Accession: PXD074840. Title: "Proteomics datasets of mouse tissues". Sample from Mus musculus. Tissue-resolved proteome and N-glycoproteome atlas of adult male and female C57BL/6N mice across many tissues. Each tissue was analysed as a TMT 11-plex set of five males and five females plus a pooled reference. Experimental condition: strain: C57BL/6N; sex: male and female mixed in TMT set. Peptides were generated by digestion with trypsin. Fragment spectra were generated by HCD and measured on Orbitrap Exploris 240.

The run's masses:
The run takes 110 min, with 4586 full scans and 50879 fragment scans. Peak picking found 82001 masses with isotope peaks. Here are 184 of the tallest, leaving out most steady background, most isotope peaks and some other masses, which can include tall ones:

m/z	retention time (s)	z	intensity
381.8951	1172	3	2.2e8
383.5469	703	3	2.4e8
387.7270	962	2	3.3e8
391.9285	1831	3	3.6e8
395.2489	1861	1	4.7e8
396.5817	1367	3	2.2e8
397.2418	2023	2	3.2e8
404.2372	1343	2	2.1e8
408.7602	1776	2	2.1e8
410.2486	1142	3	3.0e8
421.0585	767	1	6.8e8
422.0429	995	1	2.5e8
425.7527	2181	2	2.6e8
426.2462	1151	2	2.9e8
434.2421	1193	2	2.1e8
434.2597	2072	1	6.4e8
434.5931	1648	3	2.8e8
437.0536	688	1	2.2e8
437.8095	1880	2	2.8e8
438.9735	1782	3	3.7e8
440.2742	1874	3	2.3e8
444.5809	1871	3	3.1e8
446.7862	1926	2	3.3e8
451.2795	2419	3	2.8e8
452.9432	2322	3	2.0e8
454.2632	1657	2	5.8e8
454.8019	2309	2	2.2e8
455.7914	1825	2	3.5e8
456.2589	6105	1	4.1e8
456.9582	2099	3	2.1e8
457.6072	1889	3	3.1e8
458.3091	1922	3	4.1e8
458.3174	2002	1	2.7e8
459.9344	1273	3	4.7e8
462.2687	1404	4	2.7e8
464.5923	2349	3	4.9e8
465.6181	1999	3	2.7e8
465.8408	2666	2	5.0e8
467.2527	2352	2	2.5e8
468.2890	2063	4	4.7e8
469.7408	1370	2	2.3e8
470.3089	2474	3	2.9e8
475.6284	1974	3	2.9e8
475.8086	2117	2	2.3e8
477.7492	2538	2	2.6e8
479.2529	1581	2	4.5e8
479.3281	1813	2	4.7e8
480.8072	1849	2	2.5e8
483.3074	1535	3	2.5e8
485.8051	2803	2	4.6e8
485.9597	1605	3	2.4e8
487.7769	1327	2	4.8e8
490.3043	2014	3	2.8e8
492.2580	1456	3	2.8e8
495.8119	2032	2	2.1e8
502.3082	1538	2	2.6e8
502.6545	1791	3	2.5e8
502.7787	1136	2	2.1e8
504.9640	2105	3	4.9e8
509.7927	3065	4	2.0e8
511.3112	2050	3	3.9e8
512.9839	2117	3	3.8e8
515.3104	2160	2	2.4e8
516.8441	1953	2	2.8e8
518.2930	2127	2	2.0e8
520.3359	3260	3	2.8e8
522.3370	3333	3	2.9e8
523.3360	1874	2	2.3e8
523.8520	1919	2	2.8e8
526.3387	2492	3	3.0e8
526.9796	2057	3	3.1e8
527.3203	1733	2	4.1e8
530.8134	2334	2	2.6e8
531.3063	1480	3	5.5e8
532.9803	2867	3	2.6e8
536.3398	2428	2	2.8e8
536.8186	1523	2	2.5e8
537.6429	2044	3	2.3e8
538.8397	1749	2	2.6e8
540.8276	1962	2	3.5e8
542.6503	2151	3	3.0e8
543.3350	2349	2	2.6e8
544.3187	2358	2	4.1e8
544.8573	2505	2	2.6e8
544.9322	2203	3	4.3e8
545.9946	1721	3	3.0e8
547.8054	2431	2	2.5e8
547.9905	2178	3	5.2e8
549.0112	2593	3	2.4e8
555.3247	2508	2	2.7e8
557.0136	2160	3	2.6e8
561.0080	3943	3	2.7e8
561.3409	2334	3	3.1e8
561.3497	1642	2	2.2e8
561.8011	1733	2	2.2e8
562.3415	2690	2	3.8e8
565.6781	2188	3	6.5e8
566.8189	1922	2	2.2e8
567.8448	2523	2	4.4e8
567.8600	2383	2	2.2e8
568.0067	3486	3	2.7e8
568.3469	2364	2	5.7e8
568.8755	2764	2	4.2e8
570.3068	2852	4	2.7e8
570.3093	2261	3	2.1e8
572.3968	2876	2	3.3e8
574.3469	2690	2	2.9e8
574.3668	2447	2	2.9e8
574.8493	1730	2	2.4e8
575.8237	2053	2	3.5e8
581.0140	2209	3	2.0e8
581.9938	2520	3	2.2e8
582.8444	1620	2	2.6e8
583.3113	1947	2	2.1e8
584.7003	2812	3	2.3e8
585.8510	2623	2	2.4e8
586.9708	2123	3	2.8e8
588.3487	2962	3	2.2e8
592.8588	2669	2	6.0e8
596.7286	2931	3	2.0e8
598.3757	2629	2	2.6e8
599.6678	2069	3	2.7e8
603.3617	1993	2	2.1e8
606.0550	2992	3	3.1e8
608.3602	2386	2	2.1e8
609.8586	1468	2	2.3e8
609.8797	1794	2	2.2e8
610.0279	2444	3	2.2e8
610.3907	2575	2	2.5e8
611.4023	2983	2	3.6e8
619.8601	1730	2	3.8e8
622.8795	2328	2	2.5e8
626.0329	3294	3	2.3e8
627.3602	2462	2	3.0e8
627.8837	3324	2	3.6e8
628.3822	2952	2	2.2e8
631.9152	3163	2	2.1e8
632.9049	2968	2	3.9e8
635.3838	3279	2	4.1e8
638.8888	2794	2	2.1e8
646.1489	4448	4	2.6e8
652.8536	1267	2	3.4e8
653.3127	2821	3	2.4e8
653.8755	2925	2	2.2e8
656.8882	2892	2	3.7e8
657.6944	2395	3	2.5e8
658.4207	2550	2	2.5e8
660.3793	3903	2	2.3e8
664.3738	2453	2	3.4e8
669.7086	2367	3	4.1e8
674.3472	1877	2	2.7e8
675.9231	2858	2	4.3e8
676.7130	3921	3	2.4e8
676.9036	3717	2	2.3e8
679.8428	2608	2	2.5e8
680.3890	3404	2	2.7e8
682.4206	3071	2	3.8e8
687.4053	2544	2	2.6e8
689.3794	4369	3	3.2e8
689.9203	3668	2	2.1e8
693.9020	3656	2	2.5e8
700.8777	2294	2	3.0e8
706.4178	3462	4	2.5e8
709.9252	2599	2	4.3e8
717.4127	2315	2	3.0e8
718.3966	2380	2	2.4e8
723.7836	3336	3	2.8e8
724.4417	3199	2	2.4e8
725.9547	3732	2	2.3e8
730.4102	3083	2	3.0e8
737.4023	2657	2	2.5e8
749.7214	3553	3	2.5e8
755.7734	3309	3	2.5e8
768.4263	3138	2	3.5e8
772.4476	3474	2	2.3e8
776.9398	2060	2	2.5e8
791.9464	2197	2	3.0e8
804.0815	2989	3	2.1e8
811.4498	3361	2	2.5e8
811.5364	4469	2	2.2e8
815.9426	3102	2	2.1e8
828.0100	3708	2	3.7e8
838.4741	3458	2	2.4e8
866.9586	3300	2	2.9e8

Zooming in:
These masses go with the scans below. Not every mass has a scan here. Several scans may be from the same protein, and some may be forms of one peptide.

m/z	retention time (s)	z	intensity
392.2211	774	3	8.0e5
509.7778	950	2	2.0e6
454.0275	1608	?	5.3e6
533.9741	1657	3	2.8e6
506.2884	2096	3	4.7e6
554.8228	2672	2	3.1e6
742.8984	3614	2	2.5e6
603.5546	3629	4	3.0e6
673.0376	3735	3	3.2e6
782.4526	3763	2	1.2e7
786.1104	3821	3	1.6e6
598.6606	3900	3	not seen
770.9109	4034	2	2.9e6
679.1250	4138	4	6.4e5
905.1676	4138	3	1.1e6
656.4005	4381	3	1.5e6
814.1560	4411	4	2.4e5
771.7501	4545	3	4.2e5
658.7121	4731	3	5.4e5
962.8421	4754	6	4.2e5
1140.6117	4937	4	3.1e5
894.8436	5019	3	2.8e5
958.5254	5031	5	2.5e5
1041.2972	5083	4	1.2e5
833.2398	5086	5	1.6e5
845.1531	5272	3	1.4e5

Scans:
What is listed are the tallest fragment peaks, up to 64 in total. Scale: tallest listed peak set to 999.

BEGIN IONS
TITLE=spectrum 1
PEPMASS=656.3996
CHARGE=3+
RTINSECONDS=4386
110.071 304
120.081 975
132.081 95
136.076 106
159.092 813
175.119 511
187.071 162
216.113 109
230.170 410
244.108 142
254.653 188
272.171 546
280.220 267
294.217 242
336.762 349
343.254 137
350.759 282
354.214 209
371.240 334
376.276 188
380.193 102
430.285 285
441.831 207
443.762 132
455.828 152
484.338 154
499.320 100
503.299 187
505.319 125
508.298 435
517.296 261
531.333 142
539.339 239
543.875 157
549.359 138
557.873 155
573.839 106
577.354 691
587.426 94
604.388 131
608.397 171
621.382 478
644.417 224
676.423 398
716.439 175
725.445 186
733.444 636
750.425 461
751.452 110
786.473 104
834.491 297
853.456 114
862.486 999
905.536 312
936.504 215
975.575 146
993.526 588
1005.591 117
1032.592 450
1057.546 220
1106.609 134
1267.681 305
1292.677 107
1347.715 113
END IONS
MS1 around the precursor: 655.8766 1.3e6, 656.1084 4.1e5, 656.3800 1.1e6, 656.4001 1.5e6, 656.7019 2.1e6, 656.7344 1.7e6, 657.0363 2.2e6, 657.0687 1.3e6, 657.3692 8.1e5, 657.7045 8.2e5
Assigned peaks:
  175.119 y(1)
  371.240 y(3)
  853.456 y(7)
  1057.546 y(9)
  1267.681 y(11)
  587.426 b(1)
  294.217 b(1)++
  350.759 b(2)++
  455.828 b(4)++
  484.338 b(5)++
  557.873 b(6)++
  608.397 b(7)++
  725.445 b(9)++
  354.214 y(3)-NH3
  549.359 b(6)-NH3++
  716.439 b(9)-H2O++
  120.081 immonium F
  230.170 cleaved tag
Match: [+229.1629]-K[+229.1629]LPLGFTFSFPVR
Match confidence: firm, 99%
From: Hexokinase-4 (Gck, P52792)
Apparently also in the isolation window: [+229.1629]-LSFVGELGWELHVPR/3 at m/z 656.70, with y(2) 272.171, b(2) 430.285, y(4) 508.298, b(3) 577.354, y(5) 621.382, b(4) 676.423, b(5) 733.444, y(6) 750.425, b(6) 862.486, y(7) 936.504, b(7) 975.575, y(8) 993.526, b(8) 1032.592, y(9) 1106.609, y(11) 1292.677, b(10) 1347.715

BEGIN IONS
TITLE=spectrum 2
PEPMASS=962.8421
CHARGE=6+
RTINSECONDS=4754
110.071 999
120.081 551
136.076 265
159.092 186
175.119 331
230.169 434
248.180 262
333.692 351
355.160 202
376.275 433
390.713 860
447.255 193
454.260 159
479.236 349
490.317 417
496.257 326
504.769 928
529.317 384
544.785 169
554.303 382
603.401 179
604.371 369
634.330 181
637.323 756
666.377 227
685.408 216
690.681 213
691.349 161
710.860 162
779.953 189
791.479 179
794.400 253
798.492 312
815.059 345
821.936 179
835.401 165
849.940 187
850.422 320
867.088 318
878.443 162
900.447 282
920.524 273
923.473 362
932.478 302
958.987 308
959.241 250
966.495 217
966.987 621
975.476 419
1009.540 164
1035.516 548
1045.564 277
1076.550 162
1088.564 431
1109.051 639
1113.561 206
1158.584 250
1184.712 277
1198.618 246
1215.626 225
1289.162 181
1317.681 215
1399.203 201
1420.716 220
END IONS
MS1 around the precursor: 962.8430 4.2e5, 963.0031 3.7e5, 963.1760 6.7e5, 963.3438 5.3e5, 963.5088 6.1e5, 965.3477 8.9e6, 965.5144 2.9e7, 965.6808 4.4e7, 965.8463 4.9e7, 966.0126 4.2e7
Assigned peaks: none made
Match: no peptide assigned

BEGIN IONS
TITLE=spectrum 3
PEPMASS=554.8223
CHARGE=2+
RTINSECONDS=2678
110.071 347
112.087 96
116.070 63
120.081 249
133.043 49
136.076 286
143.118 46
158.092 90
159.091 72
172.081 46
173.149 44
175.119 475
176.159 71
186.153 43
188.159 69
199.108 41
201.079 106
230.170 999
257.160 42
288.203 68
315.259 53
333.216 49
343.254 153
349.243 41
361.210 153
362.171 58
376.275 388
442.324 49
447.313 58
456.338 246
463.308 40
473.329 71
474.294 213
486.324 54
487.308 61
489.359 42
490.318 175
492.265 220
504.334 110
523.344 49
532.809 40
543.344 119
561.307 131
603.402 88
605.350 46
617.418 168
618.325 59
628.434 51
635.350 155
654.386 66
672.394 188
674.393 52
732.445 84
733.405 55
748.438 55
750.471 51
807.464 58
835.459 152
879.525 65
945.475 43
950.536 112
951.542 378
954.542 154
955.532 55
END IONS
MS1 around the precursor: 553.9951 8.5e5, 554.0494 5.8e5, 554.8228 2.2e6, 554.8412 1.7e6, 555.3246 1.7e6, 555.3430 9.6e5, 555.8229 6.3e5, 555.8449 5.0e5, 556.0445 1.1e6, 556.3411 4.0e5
Assigned peaks:
  175.119 y(1)
  635.350 y(5)
  748.438 y(6)
  361.210 b(1)
  474.294 b(2)
  672.394 b(4)
  835.459 b(5)
  158.092 y(1)-NH3
  257.160 y(2)-NH3
  618.325 y(5)-NH3
  654.386 b(4)-H2O
  333.216 a(1)
  807.464 a(5)
  362.171 internal PTY
  112.087 immonium R-NH3
  136.076 immonium Y
  230.170 cleaved tag
Match: [+229.1629]-MLPTYVR
Match confidence: firm, 99%
From: Hexokinase-4 (Gck, P52792) (or a close relative)

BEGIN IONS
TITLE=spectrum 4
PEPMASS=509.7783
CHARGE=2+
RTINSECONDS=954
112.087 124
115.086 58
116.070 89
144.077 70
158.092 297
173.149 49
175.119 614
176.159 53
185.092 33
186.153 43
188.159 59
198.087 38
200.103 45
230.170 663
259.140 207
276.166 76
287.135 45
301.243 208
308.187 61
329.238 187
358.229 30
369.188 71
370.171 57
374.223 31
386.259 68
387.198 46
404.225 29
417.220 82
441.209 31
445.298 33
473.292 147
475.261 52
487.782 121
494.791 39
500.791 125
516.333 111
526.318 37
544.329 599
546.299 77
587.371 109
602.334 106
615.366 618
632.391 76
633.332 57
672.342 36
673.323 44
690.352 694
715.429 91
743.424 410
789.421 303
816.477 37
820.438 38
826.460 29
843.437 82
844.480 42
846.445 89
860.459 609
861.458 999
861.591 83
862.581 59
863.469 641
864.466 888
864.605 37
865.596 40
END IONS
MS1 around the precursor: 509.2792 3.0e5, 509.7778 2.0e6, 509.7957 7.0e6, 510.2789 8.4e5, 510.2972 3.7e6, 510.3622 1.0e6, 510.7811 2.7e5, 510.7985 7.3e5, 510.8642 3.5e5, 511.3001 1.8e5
Assigned peaks:
  175.119 y(1)
  417.220 y(3)
  374.223 b(2)
  602.334 b(4)
  158.092 y(1)-NH3
  112.087 immonium R-NH3
  230.170 cleaved tag
Match: [+229.1629]-GSLDQNR
Match confidence: fair, 80%
From: Glutathione synthetase (Gss, P51855), if the peptide is right

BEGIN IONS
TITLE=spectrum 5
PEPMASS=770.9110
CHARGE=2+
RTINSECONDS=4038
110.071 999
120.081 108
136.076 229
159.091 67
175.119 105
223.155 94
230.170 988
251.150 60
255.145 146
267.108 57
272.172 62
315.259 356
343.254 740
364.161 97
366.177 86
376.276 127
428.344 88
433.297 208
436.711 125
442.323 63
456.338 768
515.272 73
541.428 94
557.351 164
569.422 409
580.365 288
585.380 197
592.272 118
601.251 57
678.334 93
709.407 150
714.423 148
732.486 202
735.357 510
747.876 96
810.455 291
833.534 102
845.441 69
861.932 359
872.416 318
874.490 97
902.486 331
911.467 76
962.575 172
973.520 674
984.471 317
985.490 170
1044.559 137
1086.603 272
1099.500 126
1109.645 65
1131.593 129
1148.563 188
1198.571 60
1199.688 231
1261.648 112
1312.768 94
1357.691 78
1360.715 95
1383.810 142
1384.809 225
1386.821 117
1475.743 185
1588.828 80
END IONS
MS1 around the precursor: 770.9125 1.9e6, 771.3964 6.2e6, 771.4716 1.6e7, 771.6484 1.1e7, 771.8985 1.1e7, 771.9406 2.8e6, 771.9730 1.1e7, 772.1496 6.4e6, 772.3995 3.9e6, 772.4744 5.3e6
Assigned peaks: none made
Match: no peptide assigned
Some peaks fit a peptide that may have been co-isolated: [+229.1629]-ILEEGMAASPEHIDVIYLHGYGWPR/4 at m/z 771.40, with y(1) 175.119, y(2) 272.172, b(2) 456.338, y(4) 515.272, b(3) 585.380, y(5) 678.334, b(4) 714.423, y(6) 735.357, y(7) 872.416, b(6) 902.486, b(7) 973.520, b(8) 1044.559, b(9) 1131.593, y(9) 1148.563, y(10) 1261.648, b(11) 1357.691, y(11) 1360.715, y(12) 1475.743, y(13) 1588.828

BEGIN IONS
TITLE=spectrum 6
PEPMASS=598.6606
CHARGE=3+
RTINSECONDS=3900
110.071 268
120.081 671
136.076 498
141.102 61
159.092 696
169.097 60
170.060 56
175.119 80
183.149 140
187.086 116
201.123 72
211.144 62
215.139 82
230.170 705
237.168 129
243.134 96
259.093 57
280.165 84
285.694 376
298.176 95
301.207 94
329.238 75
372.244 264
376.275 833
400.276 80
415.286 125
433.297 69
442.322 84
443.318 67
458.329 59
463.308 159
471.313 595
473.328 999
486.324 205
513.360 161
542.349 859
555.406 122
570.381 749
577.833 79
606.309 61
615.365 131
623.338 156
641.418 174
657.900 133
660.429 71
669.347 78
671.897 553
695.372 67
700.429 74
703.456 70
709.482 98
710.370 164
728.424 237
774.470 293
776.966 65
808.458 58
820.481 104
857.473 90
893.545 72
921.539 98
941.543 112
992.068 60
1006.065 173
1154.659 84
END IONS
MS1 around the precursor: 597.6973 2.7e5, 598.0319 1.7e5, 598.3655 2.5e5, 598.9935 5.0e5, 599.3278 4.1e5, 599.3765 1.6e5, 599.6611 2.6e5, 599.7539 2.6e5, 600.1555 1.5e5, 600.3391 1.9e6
Assigned peaks:
  376.275 y(1)
  463.308 y(2)
  623.338 y(3)
  710.370 y(4)
  329.238 b(1)
  400.276 b(2)
  513.360 b(3)
  660.429 b(4)
  774.470 b(6)
  921.539 b(7)
  606.309 y(3)-NH3
  893.545 a(7)
  120.081 immonium F
  136.076 immonium Y
  230.170 cleaved tag
Match: [+229.1629]-VALFGGFYSC[+57.0215]SK[+229.1629]
Match confidence: firm, 99%
From: 17-beta-hydroxysteroid dehydrogenase type 6 (Hsd17b6, Q9R092)
Apparently also in the isolation window: [+229.1629]-AAVAWEAGK[+229.1629]PLSIEEIEVAPPK[+229.1629]/5 at m/z 599.35, with b(2) 372.244, b(3) 471.313, y(2) 473.328, b(4) 542.349, y(3) 570.381, y(4) 641.418, b(5) 728.424, b(6) 857.473

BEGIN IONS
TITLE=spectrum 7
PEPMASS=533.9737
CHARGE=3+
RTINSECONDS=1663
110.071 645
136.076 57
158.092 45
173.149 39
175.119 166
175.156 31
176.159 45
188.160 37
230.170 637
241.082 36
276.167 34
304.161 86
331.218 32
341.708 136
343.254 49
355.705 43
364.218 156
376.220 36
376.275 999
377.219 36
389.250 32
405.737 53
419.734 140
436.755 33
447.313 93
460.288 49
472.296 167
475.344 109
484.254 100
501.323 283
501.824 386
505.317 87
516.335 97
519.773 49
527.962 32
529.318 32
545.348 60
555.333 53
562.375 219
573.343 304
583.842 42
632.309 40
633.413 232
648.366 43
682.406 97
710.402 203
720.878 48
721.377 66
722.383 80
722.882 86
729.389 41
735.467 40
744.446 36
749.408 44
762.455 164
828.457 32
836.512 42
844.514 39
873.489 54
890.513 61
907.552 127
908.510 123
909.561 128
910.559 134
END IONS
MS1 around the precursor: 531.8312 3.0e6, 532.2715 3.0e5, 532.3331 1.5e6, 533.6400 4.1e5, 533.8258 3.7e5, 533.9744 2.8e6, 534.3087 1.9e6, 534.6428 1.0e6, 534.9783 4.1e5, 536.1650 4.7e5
Assigned peaks:
  376.275 y(1)
  475.344 y(2)
  562.375 y(3)
  633.413 y(4)
  762.455 y(5)
  890.513 y(6)
  343.254 b(1)
  472.296 b(2)
  573.343 b(3)
  710.402 b(4)
  355.705 b(4)++
  419.734 b(5)++
  484.254 b(6)++
  519.773 b(7)++
  744.446 y(5)-H2O
  873.489 y(6)-NH3
  436.755 y(6)-H2O++
  555.333 b(3)-H2O
  545.348 a(3)
  682.406 a(4)
  110.071 immonium H
  230.170 cleaved tag
Match: [+229.1629]-LETHQEASVK[+229.1629]
Match confidence: firm, 99%
From: Hexokinase-4 (Gck, P52792)

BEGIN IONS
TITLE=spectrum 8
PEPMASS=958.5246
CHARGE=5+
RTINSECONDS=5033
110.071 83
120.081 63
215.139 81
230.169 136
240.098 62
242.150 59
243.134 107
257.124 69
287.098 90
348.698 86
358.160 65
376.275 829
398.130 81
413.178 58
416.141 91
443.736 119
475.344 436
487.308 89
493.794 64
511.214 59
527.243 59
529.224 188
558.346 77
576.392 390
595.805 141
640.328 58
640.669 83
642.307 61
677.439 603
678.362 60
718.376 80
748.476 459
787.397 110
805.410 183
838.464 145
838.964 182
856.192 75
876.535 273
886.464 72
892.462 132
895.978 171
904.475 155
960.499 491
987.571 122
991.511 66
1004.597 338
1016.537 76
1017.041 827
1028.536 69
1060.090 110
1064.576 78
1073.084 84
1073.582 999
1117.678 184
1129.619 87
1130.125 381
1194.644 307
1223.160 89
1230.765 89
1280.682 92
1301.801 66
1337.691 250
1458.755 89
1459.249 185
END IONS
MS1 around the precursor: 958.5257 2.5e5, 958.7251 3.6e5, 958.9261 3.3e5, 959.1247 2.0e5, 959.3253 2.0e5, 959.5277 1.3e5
Assigned peaks:
  376.275 y(1)
  475.344 y(2)
  576.392 y(3)
  677.439 y(4)
  748.476 y(5)
  876.535 y(6)
  1004.597 y(7)
  1117.678 y(8)
  1230.765 y(9)
  1301.801 y(10)
  487.308 b(3)
  558.346 b(4)
  718.376 b(5)
  805.410 b(6)
  904.475 b(7)
  991.511 b(8)
  838.464 b(12)++
  895.978 b(13)++
  960.499 b(14)++
  1017.041 b(15)++
  1073.582 b(16)++
  1130.125 b(17)++
  1194.644 b(18)++
  1223.160 b(19)++
  1337.691 b(21)++
  1458.755 b(23)++
  987.571 y(7)-NH3
  493.794 y(7)-H2O++
  787.397 b(6)-H2O
  886.464 b(7)-H2O
  1064.576 b(16)-H2O++
  215.139 internal EL-CO
  242.150 internal IQ
  243.134 internal EL
  257.124 internal QQ
  287.098 internal GND
  358.160 internal DEL
  416.141 internal EGND
  230.169 cleaved tag
  838.964 b(12)++ iso1
  1459.249 b(23)++ iso1
Match: [+229.1629]-TGVAC[+57.0215]SVSQAQK[+229.1629]DELILEGNDIELVSNSAALIQQATTVK[+229.1629]
Match confidence: firm, 99%
From: Large ribosomal subunit protein uL6 (Rpl9, P51410)

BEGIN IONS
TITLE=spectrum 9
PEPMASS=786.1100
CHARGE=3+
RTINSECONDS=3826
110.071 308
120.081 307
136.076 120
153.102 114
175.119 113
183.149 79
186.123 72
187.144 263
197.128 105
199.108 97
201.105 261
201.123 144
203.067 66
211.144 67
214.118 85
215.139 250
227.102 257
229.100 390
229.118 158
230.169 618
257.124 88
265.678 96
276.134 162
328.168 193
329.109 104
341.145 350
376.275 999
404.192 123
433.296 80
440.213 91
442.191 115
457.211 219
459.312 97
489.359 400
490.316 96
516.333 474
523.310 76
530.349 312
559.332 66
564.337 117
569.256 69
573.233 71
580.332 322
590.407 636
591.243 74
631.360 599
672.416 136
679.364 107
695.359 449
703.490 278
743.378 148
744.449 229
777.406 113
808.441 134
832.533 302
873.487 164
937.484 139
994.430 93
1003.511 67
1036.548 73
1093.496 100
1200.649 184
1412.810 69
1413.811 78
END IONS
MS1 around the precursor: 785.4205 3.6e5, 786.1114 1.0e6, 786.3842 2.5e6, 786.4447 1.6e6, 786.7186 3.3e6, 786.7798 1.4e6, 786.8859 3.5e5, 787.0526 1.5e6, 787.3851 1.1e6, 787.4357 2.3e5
Assigned peaks:
  376.275 y(1)
  489.359 y(2)
  590.407 y(3)
  703.490 y(4)
  832.533 y(5)
  215.139 b(2)
  197.128 b(2)-H2O
  187.144 a(2)
  341.145 internal PEN
  440.213 internal PENV
  569.256 internal PENVE
  230.169 cleaved tag
Match: TILSNQTVDIPENVEITLK[+229.1629]
Match confidence: good, 90%
From: Large ribosomal subunit protein uL6 (Rpl9, P51410)

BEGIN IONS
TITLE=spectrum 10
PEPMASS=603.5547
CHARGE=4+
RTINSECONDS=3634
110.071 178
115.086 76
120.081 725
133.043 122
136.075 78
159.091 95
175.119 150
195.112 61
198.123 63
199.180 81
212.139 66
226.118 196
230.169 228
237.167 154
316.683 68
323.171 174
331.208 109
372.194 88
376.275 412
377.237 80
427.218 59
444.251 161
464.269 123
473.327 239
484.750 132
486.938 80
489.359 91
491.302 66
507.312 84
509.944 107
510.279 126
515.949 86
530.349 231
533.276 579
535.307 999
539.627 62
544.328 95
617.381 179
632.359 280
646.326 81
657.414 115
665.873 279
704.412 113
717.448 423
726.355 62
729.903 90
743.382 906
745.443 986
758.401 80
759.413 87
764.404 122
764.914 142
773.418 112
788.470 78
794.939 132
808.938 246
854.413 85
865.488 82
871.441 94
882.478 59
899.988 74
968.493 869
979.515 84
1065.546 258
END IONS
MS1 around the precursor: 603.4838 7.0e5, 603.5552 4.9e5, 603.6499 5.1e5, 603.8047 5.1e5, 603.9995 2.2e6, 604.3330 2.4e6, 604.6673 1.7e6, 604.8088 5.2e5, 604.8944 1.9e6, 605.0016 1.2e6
Assigned peaks:
  175.119 y(1)
  510.279 y(4)
  882.478 y(8)
  544.328 b(3)
  657.414 b(4)
  110.071 immonium H
  133.043 immonium C(cam)
  230.169 cleaved tag
Match: [+229.1629]-NLSLVTDC[+57.0215]MEHALTSTHPR
Match confidence: good, 90%
From: 17-beta-hydroxysteroid dehydrogenase type 6 (Hsd17b6, Q9R092)
Apparently also in the isolation window: [+229.1629]-FSAPLPPQPWEGVR/3 at m/z 604.00, with y(3) 331.208, b(2) 464.269, b(3) 535.307, b(4) 632.359, y(5) 646.326, y(6) 743.382, b(5) 745.443, y(7) 871.441, y(8) 968.493, y(9) 1065.546

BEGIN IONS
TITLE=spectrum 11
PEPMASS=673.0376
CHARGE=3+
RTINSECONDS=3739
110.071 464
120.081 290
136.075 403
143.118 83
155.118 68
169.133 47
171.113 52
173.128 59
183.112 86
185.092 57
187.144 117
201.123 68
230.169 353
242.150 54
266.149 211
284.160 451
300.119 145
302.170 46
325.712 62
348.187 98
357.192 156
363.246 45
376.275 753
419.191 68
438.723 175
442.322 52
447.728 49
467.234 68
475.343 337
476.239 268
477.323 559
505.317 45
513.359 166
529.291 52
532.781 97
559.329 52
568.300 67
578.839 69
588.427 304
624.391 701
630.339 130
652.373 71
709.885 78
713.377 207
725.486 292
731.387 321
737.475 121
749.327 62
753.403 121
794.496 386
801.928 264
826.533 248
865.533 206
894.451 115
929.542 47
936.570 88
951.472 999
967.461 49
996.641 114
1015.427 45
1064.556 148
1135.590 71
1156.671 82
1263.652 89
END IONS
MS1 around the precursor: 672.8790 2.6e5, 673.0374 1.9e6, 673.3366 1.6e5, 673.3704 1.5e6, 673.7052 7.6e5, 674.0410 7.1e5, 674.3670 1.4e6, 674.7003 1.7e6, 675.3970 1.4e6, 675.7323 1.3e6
Assigned peaks:
  376.275 y(1)
  477.323 y(2)
  624.391 y(3)
  794.496 y(5)
  865.533 y(6)
  801.928 y(13)++
  242.150 internal AAV
  120.081 immonium F
  136.075 immonium Y
  230.169 cleaved tag
Match: [+229.1629]-ANSTDYGLTAAVFTK[+229.1629]
Match confidence: fair, 65%
From: Retinaldehyde dehydrogenase 3 (Aldh1a3, Q9JHW9), if the peptide is right

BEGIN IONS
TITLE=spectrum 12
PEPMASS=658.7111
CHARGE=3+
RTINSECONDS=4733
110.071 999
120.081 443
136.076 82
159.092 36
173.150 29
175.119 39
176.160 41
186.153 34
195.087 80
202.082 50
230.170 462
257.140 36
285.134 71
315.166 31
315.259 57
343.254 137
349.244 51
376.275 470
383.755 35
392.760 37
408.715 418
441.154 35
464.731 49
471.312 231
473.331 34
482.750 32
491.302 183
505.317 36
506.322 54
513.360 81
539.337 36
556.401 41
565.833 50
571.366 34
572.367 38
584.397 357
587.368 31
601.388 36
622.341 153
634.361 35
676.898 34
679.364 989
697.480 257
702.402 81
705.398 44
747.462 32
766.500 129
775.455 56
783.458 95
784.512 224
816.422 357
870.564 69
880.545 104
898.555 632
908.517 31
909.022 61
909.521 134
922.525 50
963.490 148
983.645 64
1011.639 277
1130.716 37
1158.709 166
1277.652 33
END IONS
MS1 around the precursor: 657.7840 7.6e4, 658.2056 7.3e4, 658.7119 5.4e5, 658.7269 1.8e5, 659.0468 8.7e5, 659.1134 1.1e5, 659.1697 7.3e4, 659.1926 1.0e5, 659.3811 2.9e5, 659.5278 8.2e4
Assigned peaks:
  376.275 y(1)
  491.302 y(2)
  622.341 y(3)
  679.364 y(4)
  816.422 y(5)
  408.715 y(5)++
  963.490 y(6)
  1277.652 y(9)
  343.254 b(1)
  471.312 b(2)
  584.397 b(3)
  697.480 b(4)
  784.512 b(5)
  898.555 b(6)
  1011.639 b(7)
  1158.709 b(8)
  676.898 b(10)++
  766.500 b(5)-H2O
  880.545 b(6)-H2O
  315.259 a(1)
  556.401 a(3)
  870.564 a(6)
  983.645 a(7)
  1130.716 a(8)
  195.087 internal HG
  202.082 internal SN
  257.140 internal FH-CO
  285.134 internal FH
  315.166 internal LSN
  441.154 internal HGMD
  110.071 immonium H
  120.081 immonium F
  230.170 cleaved tag
Match: [+229.1629]-LQLLSNLFHGMDK[+229.1629]
Match confidence: firm, 99%
From: Eukaryotic translation initiation factor 3 subunit M (Eif3m, Q99JX4)
Apparently also in the isolation window: [+229.1629]-LLDGFFIRPFYK[+229.1629]/3 at m/z 658.73, with y(2) 539.337, b(3) 571.366, b(5) 775.455, y(4) 783.458, b(6) 922.525

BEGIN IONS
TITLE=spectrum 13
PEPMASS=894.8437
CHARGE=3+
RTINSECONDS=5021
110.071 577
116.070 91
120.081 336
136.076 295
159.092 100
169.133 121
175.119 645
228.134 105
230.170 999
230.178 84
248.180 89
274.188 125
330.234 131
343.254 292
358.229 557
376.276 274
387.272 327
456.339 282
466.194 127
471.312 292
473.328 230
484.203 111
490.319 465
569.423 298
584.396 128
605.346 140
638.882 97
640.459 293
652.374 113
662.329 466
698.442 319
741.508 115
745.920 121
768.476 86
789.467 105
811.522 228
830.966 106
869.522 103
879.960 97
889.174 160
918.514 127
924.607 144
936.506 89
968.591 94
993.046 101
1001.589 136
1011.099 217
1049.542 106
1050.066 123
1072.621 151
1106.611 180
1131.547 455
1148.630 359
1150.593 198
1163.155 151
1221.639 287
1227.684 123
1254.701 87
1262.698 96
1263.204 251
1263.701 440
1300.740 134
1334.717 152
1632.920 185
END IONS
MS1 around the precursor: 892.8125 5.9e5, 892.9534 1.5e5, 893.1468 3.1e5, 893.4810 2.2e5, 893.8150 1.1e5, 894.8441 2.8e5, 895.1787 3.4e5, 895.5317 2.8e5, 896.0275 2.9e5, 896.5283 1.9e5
Assigned peaks:
  175.119 y(1)
  274.188 y(2)
  387.272 y(3)
  662.329 y(5)
  1131.547 y(10)
  879.960 y(16)++
  936.506 y(17)++
  993.046 y(18)++
  1050.066 y(19)++
  1106.611 y(20)++
  1163.155 y(21)++
  358.229 b(1)
  471.312 b(2)
  584.396 b(3)
  698.442 b(4)
  811.522 b(5)
  924.607 b(6)
  1011.099 b(17)++
  1148.630 b(19)++
  1254.701 b(21)++
  330.234 a(1)
  889.174 prec-NH3+++
  230.170 cleaved tag
Match: [+229.1629]-QILNILSTLGLRPSVADC[+57.0215]DIVR
Match confidence: firm, 99%
From: Hexokinase-4 (Gck, P52792)

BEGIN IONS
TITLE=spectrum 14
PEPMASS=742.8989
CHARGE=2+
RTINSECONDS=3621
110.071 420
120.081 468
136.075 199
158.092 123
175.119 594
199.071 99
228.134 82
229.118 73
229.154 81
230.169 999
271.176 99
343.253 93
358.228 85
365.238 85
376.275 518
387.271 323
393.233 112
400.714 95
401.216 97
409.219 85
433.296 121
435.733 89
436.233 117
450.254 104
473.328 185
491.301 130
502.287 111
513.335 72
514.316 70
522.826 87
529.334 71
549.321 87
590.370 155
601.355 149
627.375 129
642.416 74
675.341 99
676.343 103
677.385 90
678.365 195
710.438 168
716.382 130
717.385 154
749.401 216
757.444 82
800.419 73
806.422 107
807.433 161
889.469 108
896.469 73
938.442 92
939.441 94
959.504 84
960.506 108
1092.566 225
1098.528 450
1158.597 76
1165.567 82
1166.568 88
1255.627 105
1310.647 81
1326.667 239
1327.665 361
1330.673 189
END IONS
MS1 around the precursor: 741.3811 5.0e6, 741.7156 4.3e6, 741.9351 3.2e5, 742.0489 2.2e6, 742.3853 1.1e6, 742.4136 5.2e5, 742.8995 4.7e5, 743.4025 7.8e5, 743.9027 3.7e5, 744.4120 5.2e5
Assigned peaks:
  175.119 y(1)
  387.271 y(3)
  807.433 y(7)
  1092.566 y(10)
  393.233 b(1)
  450.254 b(2)
  549.321 b(3)
  678.365 b(4)
  749.401 b(5)
  896.469 b(6)
  1098.528 b(8)
  158.092 y(1)-NH3
  271.176 y(2)-NH3
  365.238 a(1)
  120.081 immonium F
  136.075 immonium Y
  230.169 cleaved tag
Match: [+229.1629]-YGVEAFSDVLR
Match confidence: firm, 99%
From: 17-beta-hydroxysteroid dehydrogenase type 6 (Hsd17b6, Q9R092)

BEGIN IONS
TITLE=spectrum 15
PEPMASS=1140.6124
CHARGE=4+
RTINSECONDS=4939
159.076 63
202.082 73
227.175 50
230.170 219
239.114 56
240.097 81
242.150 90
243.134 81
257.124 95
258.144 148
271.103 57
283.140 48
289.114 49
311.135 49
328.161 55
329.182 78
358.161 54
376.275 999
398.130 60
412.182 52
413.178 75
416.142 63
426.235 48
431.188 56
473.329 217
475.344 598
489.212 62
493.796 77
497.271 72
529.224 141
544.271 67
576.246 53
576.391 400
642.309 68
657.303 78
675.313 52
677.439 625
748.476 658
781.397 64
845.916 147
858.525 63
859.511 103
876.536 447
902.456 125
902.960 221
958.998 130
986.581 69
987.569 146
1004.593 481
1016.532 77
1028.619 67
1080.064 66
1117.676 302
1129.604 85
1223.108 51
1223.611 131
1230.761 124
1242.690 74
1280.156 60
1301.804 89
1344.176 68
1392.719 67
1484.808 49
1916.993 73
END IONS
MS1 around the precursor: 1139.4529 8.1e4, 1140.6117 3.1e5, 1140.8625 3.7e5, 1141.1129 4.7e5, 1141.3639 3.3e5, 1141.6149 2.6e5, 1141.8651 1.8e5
Relative to scan 8, this peptide measures about 229.17 Da lighter. Recurring here: scan 8's y(3), y(4), y(5), y(6), y(7), y(8), y(9) and y(10). Shifted by that mass: scan 8's b(3) to 258.144, b(4) to 329.182, b(5) to 489.212, b(6) to 576.246, b(7) to 675.313.
Assigned peaks:
  376.275 y(1)
  475.344 y(2)
  576.391 y(3)
  677.439 y(4)
  748.476 y(5)
  876.536 y(6)
  1004.593 y(7)
  1117.676 y(8)
  1230.761 y(9)
  1301.804 y(10)
  159.076 b(2)
  258.144 b(3)
  329.182 b(4)
  489.212 b(5)
  576.246 b(6)
  675.313 b(7)
  781.397 b(13)++
  845.916 b(14)++
  902.456 b(15)++
  1916.993 b(16)
  958.998 b(16)++
  1080.064 b(18)++
  1223.108 b(21)++
  1344.176 b(23)++
  858.525 y(6)-H2O
  859.511 y(6)-NH3
  986.581 y(7)-H2O
  987.569 y(7)-NH3
  493.796 y(7)-H2O++
  657.303 b(7)-H2O
  202.082 internal SN
  227.175 internal LI
  242.150 internal IQ
  243.134 internal EL
  257.124 internal QQ
  271.103 internal SNS-H2O
  289.114 internal SNS
  328.161 internal QAQ
  358.161 internal DEL
  416.142 internal EGND
  230.170 cleaved tag
  902.960 b(15)++ iso1
  1223.611 b(21)++ iso1
Match: TGVAC[+57.0215]SVSQAQK[+229.1629]DELILEGNDIELVSNSAALIQQATTVK[+229.1629]
Match confidence: firm, 99%
From: Large ribosomal subunit protein uL6 (Rpl9, P51410)

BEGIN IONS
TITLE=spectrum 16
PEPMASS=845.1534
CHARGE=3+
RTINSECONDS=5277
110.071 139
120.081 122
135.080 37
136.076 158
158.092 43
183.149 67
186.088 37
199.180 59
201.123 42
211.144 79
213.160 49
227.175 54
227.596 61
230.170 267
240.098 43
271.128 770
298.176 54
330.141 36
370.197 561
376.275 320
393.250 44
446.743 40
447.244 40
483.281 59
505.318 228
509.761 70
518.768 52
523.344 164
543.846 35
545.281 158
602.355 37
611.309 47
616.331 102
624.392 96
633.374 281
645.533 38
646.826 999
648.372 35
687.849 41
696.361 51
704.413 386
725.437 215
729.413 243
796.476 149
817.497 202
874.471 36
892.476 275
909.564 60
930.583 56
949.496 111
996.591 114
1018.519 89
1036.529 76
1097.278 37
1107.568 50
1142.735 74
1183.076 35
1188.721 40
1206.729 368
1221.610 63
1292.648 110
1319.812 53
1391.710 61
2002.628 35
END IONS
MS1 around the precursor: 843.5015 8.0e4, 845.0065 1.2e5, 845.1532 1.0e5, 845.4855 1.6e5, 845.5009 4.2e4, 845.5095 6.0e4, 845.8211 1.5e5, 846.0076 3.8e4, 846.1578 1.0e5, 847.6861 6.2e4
Assigned peaks:
  376.275 y(1)
  505.318 y(2)
  633.374 y(3)
  704.413 y(4)
  817.497 y(5)
  930.583 y(6)
  1142.735 y(8)
  616.331 b(3)
  729.413 b(4)
  892.476 b(5)
  949.496 b(6)
  1036.529 b(7)
  1107.568 b(8)
  1221.610 b(9)
  1292.648 b(10)
  1391.710 b(11)
  874.471 b(5)-H2O
  1018.519 b(7)-H2O
  330.141 internal GSAN
  136.076 immonium Y
  230.170 cleaved tag
Match: [+229.1629]-AWELYGSANAVVLLIAQEK[+229.1629]
Match confidence: firm, 99%
From: Glutathione synthetase (Gss, P51855)

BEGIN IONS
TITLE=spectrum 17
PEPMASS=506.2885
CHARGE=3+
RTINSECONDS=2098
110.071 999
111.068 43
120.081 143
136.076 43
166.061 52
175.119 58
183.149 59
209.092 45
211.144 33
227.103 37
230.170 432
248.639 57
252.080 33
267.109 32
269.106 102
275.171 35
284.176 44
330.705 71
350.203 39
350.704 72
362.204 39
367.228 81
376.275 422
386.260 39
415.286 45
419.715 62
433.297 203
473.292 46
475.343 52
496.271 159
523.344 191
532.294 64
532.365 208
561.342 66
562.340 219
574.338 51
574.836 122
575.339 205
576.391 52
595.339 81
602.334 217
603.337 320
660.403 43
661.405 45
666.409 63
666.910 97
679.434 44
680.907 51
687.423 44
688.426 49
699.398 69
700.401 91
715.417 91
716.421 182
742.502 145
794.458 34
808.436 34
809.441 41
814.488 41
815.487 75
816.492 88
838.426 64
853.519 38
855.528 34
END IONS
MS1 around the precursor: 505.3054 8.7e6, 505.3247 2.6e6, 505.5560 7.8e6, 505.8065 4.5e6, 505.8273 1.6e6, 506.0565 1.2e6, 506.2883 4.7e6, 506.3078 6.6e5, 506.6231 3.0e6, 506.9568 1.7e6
Assigned peaks:
  376.275 y(1)
  475.343 y(2)
  532.365 y(3)
  679.434 y(4)
  794.458 y(5)
  367.228 b(1)
  496.271 b(2)
  248.639 b(2)++
  595.339 b(3)
  362.204 b(4)++
  838.426 b(5)
  419.715 b(5)++
  110.071 immonium H
  120.081 immonium F
  230.170 cleaved tag
Match: [+229.1629]-HEVQDFGVK[+229.1629]
Match confidence: firm, 99%
From: 17-beta-hydroxysteroid dehydrogenase type 6 (Hsd17b6, Q9R092)
Apparently also in the isolation window: [+229.1629]-GVSEIVHEGK[+229.1629]/3 at m/z 504.96, with b(2) 386.260, y(2) 433.297, b(3) 473.292, y(3) 562.340, b(4) 602.334, y(4) 699.398, b(5) 715.417, b(6) 814.488

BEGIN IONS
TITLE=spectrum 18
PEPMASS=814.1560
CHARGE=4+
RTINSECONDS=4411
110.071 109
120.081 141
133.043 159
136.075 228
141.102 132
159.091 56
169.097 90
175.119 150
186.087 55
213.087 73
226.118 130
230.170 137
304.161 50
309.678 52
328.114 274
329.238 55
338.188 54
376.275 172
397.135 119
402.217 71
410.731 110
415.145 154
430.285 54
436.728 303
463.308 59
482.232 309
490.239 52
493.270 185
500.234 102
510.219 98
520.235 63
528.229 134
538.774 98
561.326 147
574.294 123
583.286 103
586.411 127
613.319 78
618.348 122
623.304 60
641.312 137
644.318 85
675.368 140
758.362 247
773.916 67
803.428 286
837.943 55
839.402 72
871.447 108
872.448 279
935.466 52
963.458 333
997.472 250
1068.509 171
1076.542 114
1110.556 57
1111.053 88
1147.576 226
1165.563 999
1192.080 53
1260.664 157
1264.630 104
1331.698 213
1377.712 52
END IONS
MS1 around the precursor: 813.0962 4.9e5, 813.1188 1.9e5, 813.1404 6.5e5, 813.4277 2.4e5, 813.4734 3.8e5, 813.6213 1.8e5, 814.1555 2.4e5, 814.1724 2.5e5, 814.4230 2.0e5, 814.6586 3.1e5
Assigned peaks:
  175.119 y(1)
  304.161 y(2)
  520.235 y(4)
  773.916 y(11)++
  837.943 y(12)++
  1110.556 y(17)++
  1192.080 y(18)++
  644.318 b(5)
  758.362 b(6)
  871.447 b(7)
  136.075 immonium Y
  230.170 cleaved tag
  1111.053 y(17)++ iso1
Match: [+229.1629]-EGGGNNLYGEEMVQALEQLK[+229.1629]DSEER
Match confidence: good, 90%
From: Glutathione synthetase (Gss, P51855)

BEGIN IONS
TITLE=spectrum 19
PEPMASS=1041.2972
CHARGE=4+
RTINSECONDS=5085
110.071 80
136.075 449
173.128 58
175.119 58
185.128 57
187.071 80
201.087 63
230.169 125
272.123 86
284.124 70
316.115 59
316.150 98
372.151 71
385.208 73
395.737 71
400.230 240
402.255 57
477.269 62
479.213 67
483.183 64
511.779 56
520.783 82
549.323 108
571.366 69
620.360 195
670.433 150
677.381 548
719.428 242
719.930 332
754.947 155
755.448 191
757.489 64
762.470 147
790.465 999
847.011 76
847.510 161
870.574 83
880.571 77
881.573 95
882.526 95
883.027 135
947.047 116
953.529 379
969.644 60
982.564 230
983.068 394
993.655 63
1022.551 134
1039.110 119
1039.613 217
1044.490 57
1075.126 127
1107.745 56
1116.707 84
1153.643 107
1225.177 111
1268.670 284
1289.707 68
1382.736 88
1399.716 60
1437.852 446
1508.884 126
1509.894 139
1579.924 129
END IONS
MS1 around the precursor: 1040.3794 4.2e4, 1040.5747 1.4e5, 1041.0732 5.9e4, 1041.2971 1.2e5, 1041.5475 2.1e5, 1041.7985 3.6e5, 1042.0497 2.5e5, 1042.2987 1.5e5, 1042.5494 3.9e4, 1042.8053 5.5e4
Assigned peaks:
  175.119 y(1)
  400.230 y(3)
  757.489 y(4)
  870.574 y(5)
  969.644 y(6)
  1116.707 y(7)
  1437.852 y(10)
  719.428 y(10)++
  1508.884 y(11)
  754.947 y(11)++
  1579.924 y(12)
  847.011 y(13)++
  882.526 y(14)++
  947.047 y(15)++
  982.564 y(16)++
  1039.110 y(17)++
  402.255 b(2)
  549.323 b(3)
  620.360 b(4)
  677.381 b(5)
  790.465 b(6)
  953.529 b(7)
  1153.643 b(9)
  1268.670 b(10)
  1399.716 b(11)
  1022.551 b(8)-H2O
  762.470 a(6)
  185.128 internal AI
  187.071 internal GE
  201.087 internal AE
  272.123 internal AEA
  316.115 internal GEE
  316.150 internal SLD
  372.151 internal GDQA
  385.208 internal AIAE
  477.269 internal LYSL
  479.213 internal YSLD
  110.071 immonium H
  136.075 immonium Y
  230.169 cleaved tag
  719.930 y(10)++ iso1
  755.448 y(11)++ iso1
  883.027 y(14)++ iso1
  983.068 y(16)++ iso1
  1039.613 y(17)++ iso1
  1509.894 y(11) iso1
Match: [+229.1629]-ATFAGLYSLDMGEEGDQAIAEALAAPSHFVLK[+229.1629]PQR
Match confidence: firm, 99%
From: Glutathione synthetase (Gss, P51855)

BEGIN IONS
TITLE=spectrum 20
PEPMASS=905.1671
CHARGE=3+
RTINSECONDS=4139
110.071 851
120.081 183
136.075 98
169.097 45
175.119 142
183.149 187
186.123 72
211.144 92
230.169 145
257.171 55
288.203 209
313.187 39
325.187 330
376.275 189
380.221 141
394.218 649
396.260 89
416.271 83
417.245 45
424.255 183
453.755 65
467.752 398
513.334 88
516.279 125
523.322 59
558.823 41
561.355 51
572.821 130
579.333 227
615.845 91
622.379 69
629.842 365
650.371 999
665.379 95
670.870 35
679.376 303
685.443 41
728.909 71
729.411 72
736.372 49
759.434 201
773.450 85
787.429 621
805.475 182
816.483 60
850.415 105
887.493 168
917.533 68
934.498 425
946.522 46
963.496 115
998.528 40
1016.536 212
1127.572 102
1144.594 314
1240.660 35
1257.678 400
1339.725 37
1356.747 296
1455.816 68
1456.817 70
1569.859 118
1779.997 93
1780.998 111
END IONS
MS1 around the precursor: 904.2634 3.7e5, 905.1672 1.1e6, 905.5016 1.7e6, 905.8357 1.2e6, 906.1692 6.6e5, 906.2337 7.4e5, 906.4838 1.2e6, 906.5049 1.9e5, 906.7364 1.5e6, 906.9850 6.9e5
Assigned peaks:
  175.119 y(1)
  288.203 y(2)
  417.245 y(3)
  773.450 y(7)
  887.493 y(8)
  1016.536 y(9)
  1144.594 y(10)
  1257.678 y(11)
  1356.747 y(12)
  1455.816 y(13)
  1569.859 y(14)
  1779.997 y(16)
  416.271 b(2)
  579.333 b(3)
  650.371 b(4)
  787.429 b(5)
  394.218 b(5)++
  934.498 b(6)
  467.752 b(6)++
  516.279 b(7)++
  572.821 b(8)++
  629.842 b(9)++
  679.376 b(10)++
  1456.817 b(11)
  728.909 b(11)++
  998.528 y(9)-H2O
  1127.572 y(10)-NH3
  1240.660 b(9)-H2O
  1339.725 b(10)-H2O
  670.870 b(10)-NH3++
  622.379 a(4)
  759.434 a(5)
  183.149 internal PI-CO
  211.144 internal PI
  313.187 internal NVV
  325.187 internal PIN
  424.255 internal PINV
  523.322 internal PINVV
  110.071 immonium H
  120.081 immonium F
  136.075 immonium Y
  230.169 cleaved tag
  729.411 b(11)++ iso1
  1780.998 y(16) iso1
Match: [+229.1629]-SVYAHFPINVVIQENGSLVEIR
Match confidence: firm, 99%
From: Large ribosomal subunit protein uL6 (Rpl9, P51410)

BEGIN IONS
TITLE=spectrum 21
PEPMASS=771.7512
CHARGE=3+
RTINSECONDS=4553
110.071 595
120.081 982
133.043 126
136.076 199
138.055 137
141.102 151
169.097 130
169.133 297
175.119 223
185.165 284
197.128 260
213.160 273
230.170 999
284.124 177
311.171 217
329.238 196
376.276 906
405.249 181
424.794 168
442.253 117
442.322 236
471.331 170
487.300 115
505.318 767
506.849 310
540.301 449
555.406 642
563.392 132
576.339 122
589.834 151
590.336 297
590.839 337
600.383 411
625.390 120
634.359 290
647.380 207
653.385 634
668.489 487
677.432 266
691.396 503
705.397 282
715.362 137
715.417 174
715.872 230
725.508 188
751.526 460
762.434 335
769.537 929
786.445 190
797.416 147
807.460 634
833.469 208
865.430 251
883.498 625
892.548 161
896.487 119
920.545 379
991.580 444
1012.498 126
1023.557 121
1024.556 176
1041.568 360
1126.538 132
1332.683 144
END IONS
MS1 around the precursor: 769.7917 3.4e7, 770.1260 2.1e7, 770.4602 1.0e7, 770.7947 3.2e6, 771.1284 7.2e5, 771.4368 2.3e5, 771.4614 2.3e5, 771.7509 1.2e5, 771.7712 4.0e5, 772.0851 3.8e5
Assigned peaks:
  376.276 y(1)
  505.318 y(2)
  634.359 y(3)
  705.397 y(4)
  865.430 y(5)
  1012.498 y(6)
  1126.538 y(7)
  540.301 b(2)
  653.385 b(3)
  807.460 b(5)
  920.545 b(6)
  991.580 b(7)
  625.390 a(3)
  892.548 a(6)
  311.171 internal PVN
  120.081 immonium F
  133.043 immonium C(cam)
  136.076 immonium Y
  230.170 cleaved tag
Match: [+229.1629]-FYLPGLAPVNFC[+57.0215]AEEK[+229.1629]
Match confidence: firm, 99%
From: Transmembrane 9 superfamily member 2 (Tm9sf2, P58021)

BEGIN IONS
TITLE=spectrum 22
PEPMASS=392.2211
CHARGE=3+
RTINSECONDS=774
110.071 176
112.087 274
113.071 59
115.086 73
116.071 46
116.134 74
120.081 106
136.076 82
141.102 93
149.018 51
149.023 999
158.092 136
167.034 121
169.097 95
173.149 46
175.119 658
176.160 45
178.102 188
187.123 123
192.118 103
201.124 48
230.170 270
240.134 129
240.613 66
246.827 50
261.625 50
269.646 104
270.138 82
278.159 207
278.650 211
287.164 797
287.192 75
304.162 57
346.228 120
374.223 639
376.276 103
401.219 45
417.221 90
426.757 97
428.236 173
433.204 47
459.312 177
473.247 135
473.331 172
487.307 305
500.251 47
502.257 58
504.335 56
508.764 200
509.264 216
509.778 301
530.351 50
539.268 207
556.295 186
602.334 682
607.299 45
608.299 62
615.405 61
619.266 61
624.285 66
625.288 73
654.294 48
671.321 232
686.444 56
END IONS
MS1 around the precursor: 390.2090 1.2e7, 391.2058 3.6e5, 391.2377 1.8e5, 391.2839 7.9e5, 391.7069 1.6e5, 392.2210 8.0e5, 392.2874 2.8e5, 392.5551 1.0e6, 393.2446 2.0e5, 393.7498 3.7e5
Assigned peaks:
  175.119 y(1)
  287.164 y(4)++
  401.219 y(6)++
  287.192 b(1)
  374.223 b(2)
  487.307 b(3)
  602.334 b(4)
  158.092 y(1)-NH3
  428.236 y(3)-NH3
  556.295 y(4)-NH3
  278.650 y(4)-NH3++
  671.321 y(5)-NH3
  346.228 a(2)
  459.312 a(3)
  201.124 internal SL
  112.087 immonium R-NH3
  230.170 cleaved tag
Match: [+229.1629]-GSLDQNRR
Match confidence: firm, 98%
From: Glutathione synthetase (Gss, P51855)

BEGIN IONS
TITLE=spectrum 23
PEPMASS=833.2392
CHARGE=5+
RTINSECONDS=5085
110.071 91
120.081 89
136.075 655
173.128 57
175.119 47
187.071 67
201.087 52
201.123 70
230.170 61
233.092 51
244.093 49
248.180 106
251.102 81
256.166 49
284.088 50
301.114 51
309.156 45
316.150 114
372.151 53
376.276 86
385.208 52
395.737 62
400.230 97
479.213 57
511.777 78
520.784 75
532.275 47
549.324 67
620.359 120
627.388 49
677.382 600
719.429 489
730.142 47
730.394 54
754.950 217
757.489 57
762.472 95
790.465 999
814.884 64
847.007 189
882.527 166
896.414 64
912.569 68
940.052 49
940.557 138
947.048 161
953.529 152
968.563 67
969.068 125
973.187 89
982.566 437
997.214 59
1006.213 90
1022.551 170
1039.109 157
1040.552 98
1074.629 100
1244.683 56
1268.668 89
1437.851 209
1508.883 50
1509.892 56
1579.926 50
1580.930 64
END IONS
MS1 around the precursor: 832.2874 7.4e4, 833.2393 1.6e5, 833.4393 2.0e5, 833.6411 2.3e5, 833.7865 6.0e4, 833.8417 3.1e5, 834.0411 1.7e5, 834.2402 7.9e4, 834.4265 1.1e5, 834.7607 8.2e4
Same neutral mass as scan 19, at another charge and at about the same time. Recurring here: that scan's y(11), y(11)++, y(12), y(13)++, y(14)++, y(15)++, y(16)++ and y(17)++.
Assigned peaks:
  175.119 y(1)
  400.230 y(3)
  757.489 y(4)
  627.388 y(8)++
  1437.851 y(10)
  719.429 y(10)++
  1508.883 y(11)
  754.950 y(11)++
  1579.926 y(12)
  847.007 y(13)++
  882.527 y(14)++
  947.048 y(15)++
  982.566 y(16)++
  1039.109 y(17)++
  1074.629 y(18)++
  549.324 b(3)
  620.359 b(4)
  677.382 b(5)
  790.465 b(6)
  953.529 b(7)
  1040.552 b(8)
  1268.668 b(10)
  1022.551 b(8)-H2O
  762.472 a(6)
  173.128 internal SL-CO
  187.071 internal GE
  201.087 internal AE
  201.123 internal SL
  233.092 internal YS-H2O
  244.093 internal DQ
  251.102 internal YS
  256.166 internal AIA
  301.114 internal GDQ
  316.150 internal SLD
  372.151 internal GDQA
  385.208 internal AIAE
  479.213 internal YSLD
  110.071 immonium H
  120.081 immonium F
  136.075 immonium Y
  230.170 cleaved tag
  1509.892 y(11) iso1
  1580.930 y(12) iso1
Match: [+229.1629]-ATFAGLYSLDMGEEGDQAIAEALAAPSHFVLK[+229.1629]PQR
Match confidence: firm, 99%
From: Glutathione synthetase (Gss, P51855)

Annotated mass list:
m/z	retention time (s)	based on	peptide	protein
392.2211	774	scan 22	[+229.1629]-GSLDQNRR	Gss
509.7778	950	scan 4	[+229.1629]-GSLDQNR (uncertain)	Gss, if the peptide is right
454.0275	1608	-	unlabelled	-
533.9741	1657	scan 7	[+229.1629]-LETHQEASVK[+229.1629]	Gck
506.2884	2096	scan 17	[+229.1629]-HEVQDFGVK[+229.1629]	Hsd17b6
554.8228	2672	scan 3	[+229.1629]-MLPTYVR	Gck (or a close relative)
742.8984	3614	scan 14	[+229.1629]-YGVEAFSDVLR	Hsd17b6
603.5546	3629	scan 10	[+229.1629]-NLSLVTDC[+57.0215]MEHALTSTHPR	Hsd17b6
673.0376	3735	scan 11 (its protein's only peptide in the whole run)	[+229.1629]-ANSTDYGLTAAVFTK[+229.1629] (uncertain)	Aldh1a3, if the peptide is right (rests on one peptide)
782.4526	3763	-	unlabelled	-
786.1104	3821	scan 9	TILSNQTVDIPENVEITLK[+229.1629]	Rpl9
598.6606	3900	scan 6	[+229.1629]-VALFGGFYSC[+57.0215]SK[+229.1629]	Hsd17b6
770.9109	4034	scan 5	unlabelled	-
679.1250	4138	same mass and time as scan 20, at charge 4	[+229.1629]-SVYAHFPINVVIQENGSLVEIR	Rpl9
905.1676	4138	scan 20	[+229.1629]-SVYAHFPINVVIQENGSLVEIR	Rpl9
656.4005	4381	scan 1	[+229.1629]-K[+229.1629]LPLGFTFSFPVR	Gck
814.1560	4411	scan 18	[+229.1629]-EGGGNNLYGEEMVQALEQLK[+229.1629]DSEER	Gss
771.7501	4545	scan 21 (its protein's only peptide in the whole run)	[+229.1629]-FYLPGLAPVNFC[+57.0215]AEEK[+229.1629]	Tm9sf2 (rests on one peptide)
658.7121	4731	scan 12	[+229.1629]-LQLLSNLFHGMDK[+229.1629]	Eif3m
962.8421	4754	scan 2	unlabelled	-
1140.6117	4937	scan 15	TGVAC[+57.0215]SVSQAQK[+229.1629]DELILEGNDIELVSNSAALIQQATTVK[+229.1629]	Rpl9
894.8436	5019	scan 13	[+229.1629]-QILNILSTLGLRPSVADC[+57.0215]DIVR	Gck
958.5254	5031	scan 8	[+229.1629]-TGVAC[+57.0215]SVSQAQK[+229.1629]DELILEGNDIELVSNSAALIQQATTVK[+229.1629]	Rpl9
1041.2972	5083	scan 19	[+229.1629]-ATFAGLYSLDMGEEGDQAIAEALAAPSHFVLK[+229.1629]PQR	Gss
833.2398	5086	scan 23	[+229.1629]-ATFAGLYSLDMGEEGDQAIAEALAAPSHFVLK[+229.1629]PQR	Gss
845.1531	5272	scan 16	[+229.1629]-AWELYGSANAVVLLIAQEK[+229.1629]	Gss

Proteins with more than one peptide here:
- Scans 1, 3, 7 and 13: 4 peptides of Hexokinase-4 (Gck, P52792). These scans cover residues 47-63, 143-155 and 347-368 of its 465 residues. 1 of the peptides could also come from a close relative.
- Scans 6, 10, 14 and 17: 4 peptides of 17-beta-hydroxysteroid dehydrogenase type 6 (Hsd17b6, Q9R092). These scans cover residues 169-200 and 260-278 of its 317 residues.
- Scans 8, 9, 15 and 20: 3 peptides of Large ribosomal subunit protein uL6 (Rpl9, P51410). These scans cover residues 3-21, 94-115 and 130-168 of its 192 residues.
- Scans 16, 18, 19, 22 and 23: 4 peptides of Glutathione synthetase (Gss, P51855). These scans cover residues 195-213, 246-253 and 333-392 of its 474 residues. Scan 4 may belong here too.